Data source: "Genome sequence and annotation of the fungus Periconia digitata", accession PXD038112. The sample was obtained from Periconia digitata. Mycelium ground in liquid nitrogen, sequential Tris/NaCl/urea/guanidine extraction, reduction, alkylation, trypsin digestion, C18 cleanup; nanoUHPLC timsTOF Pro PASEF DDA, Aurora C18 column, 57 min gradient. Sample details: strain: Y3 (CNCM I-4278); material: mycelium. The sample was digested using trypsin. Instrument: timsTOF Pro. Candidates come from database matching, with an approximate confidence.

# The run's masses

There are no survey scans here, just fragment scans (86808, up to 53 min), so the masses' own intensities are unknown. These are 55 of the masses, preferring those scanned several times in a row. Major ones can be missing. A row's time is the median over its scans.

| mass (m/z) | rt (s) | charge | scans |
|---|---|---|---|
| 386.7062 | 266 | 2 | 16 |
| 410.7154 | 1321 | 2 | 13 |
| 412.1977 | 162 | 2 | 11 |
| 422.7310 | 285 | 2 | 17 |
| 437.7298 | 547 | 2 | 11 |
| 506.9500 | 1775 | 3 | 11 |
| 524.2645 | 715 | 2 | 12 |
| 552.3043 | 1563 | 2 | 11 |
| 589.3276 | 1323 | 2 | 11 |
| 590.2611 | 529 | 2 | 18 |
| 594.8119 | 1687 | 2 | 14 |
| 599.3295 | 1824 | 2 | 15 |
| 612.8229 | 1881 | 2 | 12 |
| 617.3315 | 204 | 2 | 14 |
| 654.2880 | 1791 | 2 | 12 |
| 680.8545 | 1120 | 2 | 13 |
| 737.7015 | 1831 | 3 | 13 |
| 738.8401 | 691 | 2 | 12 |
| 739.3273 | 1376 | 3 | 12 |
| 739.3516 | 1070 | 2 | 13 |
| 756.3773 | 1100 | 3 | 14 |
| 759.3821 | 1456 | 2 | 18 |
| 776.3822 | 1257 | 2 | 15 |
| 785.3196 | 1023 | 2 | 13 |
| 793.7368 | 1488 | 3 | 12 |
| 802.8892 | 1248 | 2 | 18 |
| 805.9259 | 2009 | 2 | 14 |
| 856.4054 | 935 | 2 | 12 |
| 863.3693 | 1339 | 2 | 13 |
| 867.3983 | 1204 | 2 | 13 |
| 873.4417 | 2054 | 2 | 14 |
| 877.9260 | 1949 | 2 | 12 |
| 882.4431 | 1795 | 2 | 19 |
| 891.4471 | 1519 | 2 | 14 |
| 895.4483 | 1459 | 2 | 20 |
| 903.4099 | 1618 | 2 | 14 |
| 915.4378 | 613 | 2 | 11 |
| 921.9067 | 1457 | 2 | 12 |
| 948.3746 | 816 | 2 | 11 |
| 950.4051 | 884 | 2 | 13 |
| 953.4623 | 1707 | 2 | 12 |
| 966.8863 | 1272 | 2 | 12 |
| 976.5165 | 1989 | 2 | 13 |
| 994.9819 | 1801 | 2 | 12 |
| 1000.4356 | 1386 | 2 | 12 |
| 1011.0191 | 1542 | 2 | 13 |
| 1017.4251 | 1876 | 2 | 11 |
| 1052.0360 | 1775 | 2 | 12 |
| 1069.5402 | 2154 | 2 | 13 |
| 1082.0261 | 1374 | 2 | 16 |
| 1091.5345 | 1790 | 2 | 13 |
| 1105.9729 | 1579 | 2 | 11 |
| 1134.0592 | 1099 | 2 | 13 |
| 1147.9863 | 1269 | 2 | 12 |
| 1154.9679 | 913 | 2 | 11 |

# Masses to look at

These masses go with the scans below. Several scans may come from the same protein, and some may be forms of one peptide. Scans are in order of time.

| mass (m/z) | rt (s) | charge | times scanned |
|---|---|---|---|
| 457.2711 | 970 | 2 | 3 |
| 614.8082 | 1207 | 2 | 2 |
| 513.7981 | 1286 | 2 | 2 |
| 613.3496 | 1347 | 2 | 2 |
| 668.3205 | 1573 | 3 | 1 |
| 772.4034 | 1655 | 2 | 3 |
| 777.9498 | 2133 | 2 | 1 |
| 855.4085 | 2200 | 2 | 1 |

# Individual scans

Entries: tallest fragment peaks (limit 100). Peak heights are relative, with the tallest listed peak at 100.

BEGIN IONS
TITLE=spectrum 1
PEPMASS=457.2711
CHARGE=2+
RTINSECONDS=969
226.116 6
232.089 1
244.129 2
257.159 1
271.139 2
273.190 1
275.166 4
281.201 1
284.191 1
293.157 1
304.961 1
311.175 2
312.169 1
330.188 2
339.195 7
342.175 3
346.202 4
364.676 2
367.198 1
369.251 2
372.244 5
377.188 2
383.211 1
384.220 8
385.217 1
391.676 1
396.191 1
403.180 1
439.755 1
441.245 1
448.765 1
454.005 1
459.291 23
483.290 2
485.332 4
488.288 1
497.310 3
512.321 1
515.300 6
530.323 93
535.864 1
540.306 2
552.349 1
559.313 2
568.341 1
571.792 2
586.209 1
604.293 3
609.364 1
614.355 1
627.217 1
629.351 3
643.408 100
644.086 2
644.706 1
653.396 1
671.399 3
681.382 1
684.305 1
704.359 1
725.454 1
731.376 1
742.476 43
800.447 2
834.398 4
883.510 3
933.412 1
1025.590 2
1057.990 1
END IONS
Assignments:
* 275.166 = y(2) +QK
* 346.202 = y(3) +A
* 459.291 = y(4) +L
* 530.323 = y(5) +A
* 643.408 = y(6) +I
* 742.476 = y(7) +V
* 271.139 = b(3) +GNV
* 384.220 = b(4) +I
* 568.341 = b(6) +AL
* 257.159 = y(5)-NH3++
* 725.454 = y(7)-NH3
* 367.198 = b(4)-NH3
* 448.765 = prec-NH3++
Peptide matches:
1) GNVIALAQK, probability 0.99
Source protein: Twinfilin (PDIGIT_LOCUS10484, A0A9W4XXA3)

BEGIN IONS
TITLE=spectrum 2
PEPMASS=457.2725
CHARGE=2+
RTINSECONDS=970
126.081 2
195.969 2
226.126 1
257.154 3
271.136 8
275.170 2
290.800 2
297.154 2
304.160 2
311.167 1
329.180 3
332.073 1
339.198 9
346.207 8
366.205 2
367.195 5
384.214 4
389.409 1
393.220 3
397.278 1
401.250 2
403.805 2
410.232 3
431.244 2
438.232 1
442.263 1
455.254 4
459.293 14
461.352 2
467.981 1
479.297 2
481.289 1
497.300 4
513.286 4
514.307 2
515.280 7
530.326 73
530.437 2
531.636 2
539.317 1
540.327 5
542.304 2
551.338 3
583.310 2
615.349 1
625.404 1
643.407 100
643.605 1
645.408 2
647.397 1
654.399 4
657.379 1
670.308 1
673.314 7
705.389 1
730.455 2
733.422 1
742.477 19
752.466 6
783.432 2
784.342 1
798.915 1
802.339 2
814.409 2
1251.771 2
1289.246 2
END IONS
The same precursor as scan 1 and at about the same time. Recurring here: scan 1's b(3), b(4), y(2), y(3), y(4), y(5), y(6) and y(7).
Assignments:
* 275.170 = y(2) +QK
* 346.207 = y(3) +A
* 459.293 = y(4) +L
* 530.326 = y(5) +A
* 643.407 = y(6) +I
* 742.477 = y(7) +V
* 271.136 = b(3) +GNV
* 384.214 = b(4) +I
* 455.254 = b(5) +A
* 329.180 = y(3)-NH3
* 442.263 = y(4)-NH3
* 257.154 = y(5)-NH3++
* 366.205 = b(4)-H2O
* 367.195 = b(4)-NH3
* 438.232 = b(5)-NH3
* 397.278 = internal-VIAL
Peptide matches:
1) GNVIALAQK, probability 0.99
Source protein: Twinfilin (PDIGIT_LOCUS10484, A0A9W4XXA3)

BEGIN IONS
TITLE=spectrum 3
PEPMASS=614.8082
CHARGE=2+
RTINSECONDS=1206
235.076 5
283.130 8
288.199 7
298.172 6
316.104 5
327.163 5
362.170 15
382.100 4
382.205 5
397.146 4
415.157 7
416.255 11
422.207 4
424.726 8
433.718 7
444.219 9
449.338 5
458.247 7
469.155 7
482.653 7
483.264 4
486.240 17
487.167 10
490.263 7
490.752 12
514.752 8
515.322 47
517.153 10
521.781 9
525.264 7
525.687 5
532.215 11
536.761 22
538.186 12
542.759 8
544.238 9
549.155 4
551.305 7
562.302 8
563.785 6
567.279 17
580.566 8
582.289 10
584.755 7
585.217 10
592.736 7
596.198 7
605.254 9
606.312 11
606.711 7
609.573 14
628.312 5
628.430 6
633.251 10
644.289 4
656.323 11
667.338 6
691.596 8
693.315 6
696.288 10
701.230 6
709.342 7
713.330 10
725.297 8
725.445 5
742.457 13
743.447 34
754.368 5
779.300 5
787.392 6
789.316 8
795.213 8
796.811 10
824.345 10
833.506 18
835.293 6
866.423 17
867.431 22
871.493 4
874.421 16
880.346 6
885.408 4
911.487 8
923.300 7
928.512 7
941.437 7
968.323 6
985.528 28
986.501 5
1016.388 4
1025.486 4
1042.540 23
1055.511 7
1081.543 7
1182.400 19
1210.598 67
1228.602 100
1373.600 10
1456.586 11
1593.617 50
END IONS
Assignments:
* 288.199 = y(2) +LR
* 416.255 = y(3) +Q
* 515.322 = y(4) +V
* 742.457 = y(6) +NL
* 871.493 = y(7) +E
* 928.512 = y(8) +G
* 985.528 = y(9) +G
* 1042.540 = y(10) +G
* 521.781 = y(10)++
* 487.167 = b(6)
* 941.437 = b(10)
* 911.487 = y(8)-NH3
* 469.155 = b(6)-H2O
* 696.288 = b(8)-H2O
* 606.312 = prec-NH3++
Peptide matches:
1) GEGGGENLVQLR, probability 0.90
Source protein: Twinfilin (PDIGIT_LOCUS10484, A0A9W4XXA3)

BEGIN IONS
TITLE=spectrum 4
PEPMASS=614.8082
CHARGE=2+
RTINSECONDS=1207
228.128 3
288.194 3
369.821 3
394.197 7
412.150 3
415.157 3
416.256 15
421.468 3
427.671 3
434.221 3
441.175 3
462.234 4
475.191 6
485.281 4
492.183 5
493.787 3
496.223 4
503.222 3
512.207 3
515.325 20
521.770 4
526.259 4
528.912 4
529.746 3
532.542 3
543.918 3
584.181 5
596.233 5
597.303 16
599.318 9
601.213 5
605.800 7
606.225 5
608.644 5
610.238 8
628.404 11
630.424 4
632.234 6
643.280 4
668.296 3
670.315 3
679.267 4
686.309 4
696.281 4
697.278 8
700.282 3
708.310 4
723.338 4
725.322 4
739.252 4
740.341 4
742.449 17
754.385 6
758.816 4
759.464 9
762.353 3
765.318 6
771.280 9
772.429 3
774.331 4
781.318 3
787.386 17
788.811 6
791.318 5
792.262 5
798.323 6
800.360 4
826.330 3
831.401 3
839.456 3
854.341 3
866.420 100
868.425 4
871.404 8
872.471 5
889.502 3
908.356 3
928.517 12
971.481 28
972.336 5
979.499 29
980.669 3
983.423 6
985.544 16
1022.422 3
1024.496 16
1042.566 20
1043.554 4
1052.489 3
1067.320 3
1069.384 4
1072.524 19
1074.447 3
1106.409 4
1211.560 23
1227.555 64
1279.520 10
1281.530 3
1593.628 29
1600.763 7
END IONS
Same precursor as scan 3 and at about the same time. Shared peaks include scan 3's y(3), y(4), y(6), y(8), y(9) and y(10)++.
Assignments:
* 416.256 = y(3) +QLR
* 515.325 = y(4) +V
* 628.404 = y(5) +L
* 742.449 = y(6) +N
* 928.517 = y(8) +GE
* 985.544 = y(9) +G
* 1042.566 = y(10) +G
* 521.770 = y(10)++
* 601.213 = b(7)
* 584.181 = b(7)-NH3
* 696.281 = b(8)-H2O
* 697.278 = b(8)-NH3
* 605.800 = prec-H2O++
Peptide matches:
1) GEGGGENLVQLR, probability 0.99
Source protein: Twinfilin (PDIGIT_LOCUS10484, A0A9W4XXA3)

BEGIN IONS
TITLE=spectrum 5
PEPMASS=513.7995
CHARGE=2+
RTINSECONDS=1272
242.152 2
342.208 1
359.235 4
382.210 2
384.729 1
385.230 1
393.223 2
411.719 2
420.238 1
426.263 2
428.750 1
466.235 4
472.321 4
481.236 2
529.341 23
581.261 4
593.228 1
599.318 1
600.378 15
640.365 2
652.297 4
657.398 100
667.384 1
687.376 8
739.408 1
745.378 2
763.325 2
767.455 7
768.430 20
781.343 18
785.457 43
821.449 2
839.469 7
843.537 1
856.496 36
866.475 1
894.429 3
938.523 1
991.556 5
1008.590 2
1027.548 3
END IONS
Assignments:
* 359.235 = y(3) +AIR
* 472.321 = y(4) +L
* 529.341 = y(5) +G
* 600.378 = y(6) +A
* 657.398 = y(7) +G
* 785.457 = y(8) +Q
* 856.496 = y(9) +A
* 428.750 = y(9)++
* 739.408 = b(9)
* 342.208 = y(3)-NH3
* 768.430 = y(8)-NH3
* 839.469 = y(9)-NH3
* 420.238 = y(9)-NH3++
* 481.236 = b(6)-NH3
Peptide matches:
1) GLAQGAGLAIR, probability 0.99
Source protein: Twinfilin (PDIGIT_LOCUS10484, A0A9W4XXA3)

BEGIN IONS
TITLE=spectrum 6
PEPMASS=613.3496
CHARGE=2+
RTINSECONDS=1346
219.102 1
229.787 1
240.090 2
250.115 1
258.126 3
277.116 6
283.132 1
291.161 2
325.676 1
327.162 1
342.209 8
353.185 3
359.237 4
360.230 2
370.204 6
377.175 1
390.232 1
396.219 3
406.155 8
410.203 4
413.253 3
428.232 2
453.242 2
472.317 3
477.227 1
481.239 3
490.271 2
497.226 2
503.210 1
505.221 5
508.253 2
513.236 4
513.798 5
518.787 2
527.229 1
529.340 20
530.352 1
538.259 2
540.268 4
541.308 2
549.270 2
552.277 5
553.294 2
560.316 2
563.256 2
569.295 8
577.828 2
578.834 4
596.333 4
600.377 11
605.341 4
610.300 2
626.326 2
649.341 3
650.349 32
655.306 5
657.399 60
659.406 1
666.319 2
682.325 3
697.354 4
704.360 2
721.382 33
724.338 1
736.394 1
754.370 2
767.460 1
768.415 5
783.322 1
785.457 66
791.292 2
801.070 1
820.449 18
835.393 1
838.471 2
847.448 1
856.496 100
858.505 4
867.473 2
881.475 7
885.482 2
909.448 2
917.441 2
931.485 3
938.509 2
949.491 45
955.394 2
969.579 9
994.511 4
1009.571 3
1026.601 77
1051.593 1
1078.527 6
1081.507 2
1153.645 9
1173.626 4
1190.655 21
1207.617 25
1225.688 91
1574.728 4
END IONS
Against scan 5, the neutral mass is about 199.10 Da heavier. The peaks in common include that scan's y(3), y(4), y(5), y(6), y(7), y(8) and y(9). Shifted by that mass: scan 5's b(9) to 938.509 (b(11) here).
Assignments:
* 359.237 = y(3) +AIR
* 472.317 = y(4) +L
* 529.340 = y(5) +G
* 600.377 = y(6) +A
* 657.399 = y(7) +G
* 785.457 = y(8) +Q
* 856.496 = y(9) +A
* 969.579 = y(10) +L
* 1026.601 = y(11) +G
* 513.798 = y(11)++
* 577.828 = y(12)++ +Q
* 370.204 = b(4)
* 569.295 = b(6) +AQ
* 626.326 = b(7) +G
* 697.354 = b(8) +A
* 754.370 = b(9) +G
* 867.473 = b(10) +L
* 938.509 = b(11) +A
* 1051.593 = b(12) +I
* 342.209 = y(3)-NH3
* 768.415 = y(8)-NH3
* 1009.571 = y(11)-NH3
* 353.185 = b(4)-NH3
* 552.277 = b(6)-NH3
* 541.308 = a(6)
* 1225.688 = prec
Peptide matches:
1) AQGLAQGAGLAIR, probability 0.99
Source protein: Twinfilin (PDIGIT_LOCUS10484, A0A9W4XXA3)

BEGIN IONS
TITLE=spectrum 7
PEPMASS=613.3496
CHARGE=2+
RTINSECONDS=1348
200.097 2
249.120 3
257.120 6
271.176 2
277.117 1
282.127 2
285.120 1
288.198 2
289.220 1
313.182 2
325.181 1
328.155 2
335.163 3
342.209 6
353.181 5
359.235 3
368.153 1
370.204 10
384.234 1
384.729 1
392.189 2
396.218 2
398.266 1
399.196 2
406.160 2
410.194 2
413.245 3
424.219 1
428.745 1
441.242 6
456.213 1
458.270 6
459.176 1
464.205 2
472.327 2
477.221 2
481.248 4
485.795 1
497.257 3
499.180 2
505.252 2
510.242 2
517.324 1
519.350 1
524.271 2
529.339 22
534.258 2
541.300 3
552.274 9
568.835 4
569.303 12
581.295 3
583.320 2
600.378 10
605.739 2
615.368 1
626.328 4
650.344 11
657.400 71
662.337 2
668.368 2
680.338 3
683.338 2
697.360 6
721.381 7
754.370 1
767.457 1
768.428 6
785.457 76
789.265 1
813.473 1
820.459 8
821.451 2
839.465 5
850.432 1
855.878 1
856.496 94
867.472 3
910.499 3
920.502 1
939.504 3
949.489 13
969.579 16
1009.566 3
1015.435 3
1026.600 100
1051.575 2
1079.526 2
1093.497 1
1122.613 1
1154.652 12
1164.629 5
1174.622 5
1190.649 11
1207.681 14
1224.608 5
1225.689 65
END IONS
The same precursor as scan 6 and at about the same time. Recurring here: that scan's y(4), y(5), y(6), y(7), y(8), y(9), y(10) and y(11).
Assignments:
* 288.198 = y(2) +IR
* 359.235 = y(3) +A
* 472.327 = y(4) +L
* 529.339 = y(5) +G
* 600.378 = y(6) +A
* 657.400 = y(7) +G
* 785.457 = y(8) +Q
* 856.496 = y(9) +A
* 428.745 = y(9)++
* 969.579 = y(10) +L
* 1026.600 = y(11) +G
* 1154.652 = y(12) +Q
* 257.120 = b(3) +AQG
* 370.204 = b(4) +L
* 441.242 = b(5) +A
* 569.303 = b(6) +Q
* 626.328 = b(7) +G
* 697.360 = b(8) +A
* 754.370 = b(9) +G
* 867.472 = b(10) +L
* 1051.575 = b(12) +AI
* 271.176 = y(2)-NH3
* 342.209 = y(3)-NH3
* 768.428 = y(8)-NH3
* 384.729 = y(8)-NH3++
* 839.465 = y(9)-NH3
* 1009.566 = y(11)-NH3
* 353.181 = b(4)-NH3
* 424.219 = b(5)-NH3
* 552.274 = b(6)-NH3
* 680.338 = b(8)-NH3
* 850.432 = b(10)-NH3
* 920.502 = b(11)-H2O
* 413.245 = a(5)
* 1225.689 = prec
* 313.182 = internal-LAQ
Peptide matches:
1) AQGLAQGAGLAIR, probability 0.99
Source protein: Twinfilin (PDIGIT_LOCUS10484, A0A9W4XXA3)

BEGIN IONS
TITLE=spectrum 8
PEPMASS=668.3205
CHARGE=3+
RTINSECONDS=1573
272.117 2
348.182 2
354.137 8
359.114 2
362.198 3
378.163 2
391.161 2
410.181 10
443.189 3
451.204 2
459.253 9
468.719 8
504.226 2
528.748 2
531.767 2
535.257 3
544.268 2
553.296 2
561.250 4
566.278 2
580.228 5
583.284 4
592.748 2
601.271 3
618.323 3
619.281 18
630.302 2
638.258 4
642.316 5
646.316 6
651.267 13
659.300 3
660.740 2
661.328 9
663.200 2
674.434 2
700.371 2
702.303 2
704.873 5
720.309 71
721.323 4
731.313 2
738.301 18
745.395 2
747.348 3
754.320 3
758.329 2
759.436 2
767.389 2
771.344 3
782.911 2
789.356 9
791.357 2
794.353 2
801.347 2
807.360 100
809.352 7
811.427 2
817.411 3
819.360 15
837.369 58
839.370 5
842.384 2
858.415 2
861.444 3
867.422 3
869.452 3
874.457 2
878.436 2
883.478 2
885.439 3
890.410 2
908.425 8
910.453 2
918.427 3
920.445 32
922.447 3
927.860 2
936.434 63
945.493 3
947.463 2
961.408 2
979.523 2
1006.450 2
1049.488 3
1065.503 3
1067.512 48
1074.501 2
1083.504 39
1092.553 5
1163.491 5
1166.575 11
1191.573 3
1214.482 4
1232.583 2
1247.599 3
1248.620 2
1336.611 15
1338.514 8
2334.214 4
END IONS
Assignments:
* 362.198 = y(4)
* 459.253 = y(5) +P
* 619.281 = y(6) +C(cam)
* 807.360 = y(8) +ST
* 920.445 = y(9) +I
* 1067.512 = y(10) +F
* 1166.575 = y(11) +V
* 354.137 = b(3) +HTD
* 580.228 = b(5) +PE
* 651.267 = b(6) +A
* 738.301 = b(7) +S
* 837.369 = b(8) +V
* 936.434 = b(9) +V
* 468.719 = b(9)++
* 1083.504 = b(10) +F
* 642.316 = b(12)++ +IS
* 601.271 = y(6)-H2O
* 789.356 = y(8)-H2O
* 1049.488 = y(10)-H2O
* 1248.620 = y(12)-NH3
* 819.360 = b(8)-H2O
* 410.181 = b(8)-H2O++
* 918.427 = b(9)-H2O
* 1065.503 = b(10)-H2O
Peptide matches:
1) HTDPEASVVFISTC(cam)PSGAK, probability 0.99
Source protein: Twinfilin (PDIGIT_LOCUS10484, A0A9W4XXA3)

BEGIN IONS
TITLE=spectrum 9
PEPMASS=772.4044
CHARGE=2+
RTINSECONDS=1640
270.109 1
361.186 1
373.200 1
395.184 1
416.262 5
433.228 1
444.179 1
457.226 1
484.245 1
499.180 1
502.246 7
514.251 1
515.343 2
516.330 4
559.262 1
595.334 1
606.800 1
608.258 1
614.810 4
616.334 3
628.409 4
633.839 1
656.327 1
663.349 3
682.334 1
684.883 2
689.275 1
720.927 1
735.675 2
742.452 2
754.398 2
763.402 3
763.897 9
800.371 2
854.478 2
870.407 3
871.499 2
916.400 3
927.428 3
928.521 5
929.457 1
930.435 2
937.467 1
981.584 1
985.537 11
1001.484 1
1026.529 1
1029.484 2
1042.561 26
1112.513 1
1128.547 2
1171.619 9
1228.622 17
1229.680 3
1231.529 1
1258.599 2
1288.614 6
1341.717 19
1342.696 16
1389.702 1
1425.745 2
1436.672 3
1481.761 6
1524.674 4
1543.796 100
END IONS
Compared with scan 3, this peptide measures about 315.19 Da heavier. Shared peaks include scan 3's y(3), y(6), y(7), y(8), y(9) and y(10).
Assignments:
* 416.262 = y(3) +QLR
* 628.409 = y(5) +LV
* 742.452 = y(6) +N
* 871.499 = y(7) +E
* 928.521 = y(8) +G
* 985.537 = y(9) +G
* 1042.561 = y(10) +G
* 1171.619 = y(11) +E
* 1228.622 = y(12) +G
* 614.810 = y(12)++
* 1341.717 = y(13) +L
* 502.246 = b(5)
* 559.262 = b(6) +G
* 916.400 = b(10)
* 1029.484 = b(11) +L
* 1128.547 = b(12) +V
* 854.478 = y(7)-NH3
* 1425.745 = y(14)-NH3
* 484.245 = b(5)-H2O
* 1001.484 = a(11)
* 763.402 = prec-H2O++
* 763.897 = prec-NH3++
* 1543.796 = prec
Peptide matches:
1) TTLGEGGGENLVQLR, probability 0.99
Source protein: Twinfilin (PDIGIT_LOCUS10484, A0A9W4XXA3)

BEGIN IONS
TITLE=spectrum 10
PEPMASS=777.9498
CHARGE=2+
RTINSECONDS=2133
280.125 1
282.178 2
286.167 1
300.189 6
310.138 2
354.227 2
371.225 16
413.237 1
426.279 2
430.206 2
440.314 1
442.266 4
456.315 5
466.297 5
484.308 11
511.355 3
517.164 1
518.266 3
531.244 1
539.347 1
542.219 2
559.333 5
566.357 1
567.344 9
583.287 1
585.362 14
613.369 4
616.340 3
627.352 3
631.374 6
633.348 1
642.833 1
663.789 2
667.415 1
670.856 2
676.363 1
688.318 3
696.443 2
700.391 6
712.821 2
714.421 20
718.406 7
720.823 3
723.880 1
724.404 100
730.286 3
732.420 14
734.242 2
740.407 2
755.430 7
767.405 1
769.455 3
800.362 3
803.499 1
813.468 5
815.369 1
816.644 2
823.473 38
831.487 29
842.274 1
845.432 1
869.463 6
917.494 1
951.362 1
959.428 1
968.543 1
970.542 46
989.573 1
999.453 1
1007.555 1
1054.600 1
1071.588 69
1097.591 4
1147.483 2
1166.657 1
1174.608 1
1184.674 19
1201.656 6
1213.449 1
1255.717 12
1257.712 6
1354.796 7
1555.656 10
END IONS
Assignments:
* 442.266 = y(4)
* 627.352 = y(6) +NA
* 724.404 = y(7) +P
* 823.473 = y(8) +V
* 970.542 = y(9) +F
* 1071.588 = y(10) +T
* 1255.717 = y(12) +AI
* 1354.796 = y(13) +V
* 300.189 = b(3) +SLV
* 371.225 = b(4) +A
* 484.308 = b(5) +I
* 585.362 = b(6) +T
* 732.420 = b(7) +F
* 831.487 = b(8) +V
* 1184.674 = b(12)
* 282.178 = b(3)-H2O
* 466.297 = b(5)-H2O
* 567.344 = b(6)-H2O
* 714.421 = b(7)-H2O
* 813.468 = b(8)-H2O
* 1166.657 = b(12)-H2O
* 456.315 = a(5)
* 803.499 = a(8)
Peptide matches:
1) SLVAITFVPNAAPVR, probability 0.99
Source protein: Twinfilin (PDIGIT_LOCUS10484, A0A9W4XXA3)

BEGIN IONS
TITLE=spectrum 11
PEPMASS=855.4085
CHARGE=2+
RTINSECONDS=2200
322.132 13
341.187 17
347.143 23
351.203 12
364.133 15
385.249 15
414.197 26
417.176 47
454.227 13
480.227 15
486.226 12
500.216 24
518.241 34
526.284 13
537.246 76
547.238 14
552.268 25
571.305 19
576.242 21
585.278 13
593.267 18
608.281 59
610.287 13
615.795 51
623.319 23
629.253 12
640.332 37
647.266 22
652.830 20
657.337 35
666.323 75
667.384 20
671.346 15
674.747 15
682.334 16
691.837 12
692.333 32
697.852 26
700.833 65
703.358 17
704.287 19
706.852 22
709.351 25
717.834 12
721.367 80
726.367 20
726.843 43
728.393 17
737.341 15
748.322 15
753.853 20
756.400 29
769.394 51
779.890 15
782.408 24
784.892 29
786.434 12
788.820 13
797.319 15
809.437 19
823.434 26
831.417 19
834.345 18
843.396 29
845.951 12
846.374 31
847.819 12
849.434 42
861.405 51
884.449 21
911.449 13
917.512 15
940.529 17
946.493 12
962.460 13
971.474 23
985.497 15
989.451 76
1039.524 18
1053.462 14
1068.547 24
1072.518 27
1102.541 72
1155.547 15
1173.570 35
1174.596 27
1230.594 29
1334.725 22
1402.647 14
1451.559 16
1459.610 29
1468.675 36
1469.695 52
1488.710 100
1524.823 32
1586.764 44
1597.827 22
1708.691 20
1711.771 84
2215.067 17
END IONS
Assignments:
* 480.227 = y(5)
* 537.246 = y(6) +G
* 608.281 = y(7) +A
* 721.367 = y(8) +L
* 849.434 = y(9) +Q
* 417.176 = b(4)
* 647.266 = b(6) +TE
* 748.322 = b(7) +T
* 861.405 = b(8) +L
* 989.451 = b(9) +Q
* 1102.541 = b(10) +L
* 1173.570 = b(11) +A
* 1230.594 = b(12) +G
* 703.358 = y(8)-H2O
* 831.417 = y(9)-H2O
* 1174.596 = y(12)-H2O
* 500.216 = b(5)-H2O
* 629.253 = b(6)-H2O
* 843.396 = b(8)-H2O
* 1155.547 = b(11)-H2O
* 1586.764 = b(16)-H2O
Peptide matches:
1) MDVATETLQLAGTSSVS, probability 0.99
Source protein: Twinfilin (PDIGIT_LOCUS10484, A0A9W4XXA3)

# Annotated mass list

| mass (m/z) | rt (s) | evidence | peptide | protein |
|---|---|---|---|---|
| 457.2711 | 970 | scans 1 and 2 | GNVIALAQK | Twinfilin (A0A9W4XXA3) |
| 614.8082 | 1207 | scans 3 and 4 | GEGGGENLVQLR | Twinfilin (A0A9W4XXA3) |
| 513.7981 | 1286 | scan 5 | GLAQGAGLAIR | Twinfilin (A0A9W4XXA3) |
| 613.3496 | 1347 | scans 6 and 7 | AQGLAQGAGLAIR | Twinfilin (A0A9W4XXA3) |
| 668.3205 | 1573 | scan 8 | HTDPEASVVFISTC(cam)PSGAK | Twinfilin (A0A9W4XXA3) |
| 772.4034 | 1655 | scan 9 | TTLGEGGGENLVQLR | Twinfilin (A0A9W4XXA3) |
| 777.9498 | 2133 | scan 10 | SLVAITFVPNAAPVR | Twinfilin (A0A9W4XXA3) |
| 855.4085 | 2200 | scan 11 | MDVATETLQLAGTSSVS | Twinfilin (A0A9W4XXA3) |

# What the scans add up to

- Scans 1, 2, 3, 4, 5, 6, 7, 8, 9, 10 and 11: 8 peptides of Twinfilin (PDIGIT_LOCUS10484, A0A9W4XXA3). These scans cover residues 82-96, 170-182, 192-223, 244-262 and 274-282 of its 329 residues.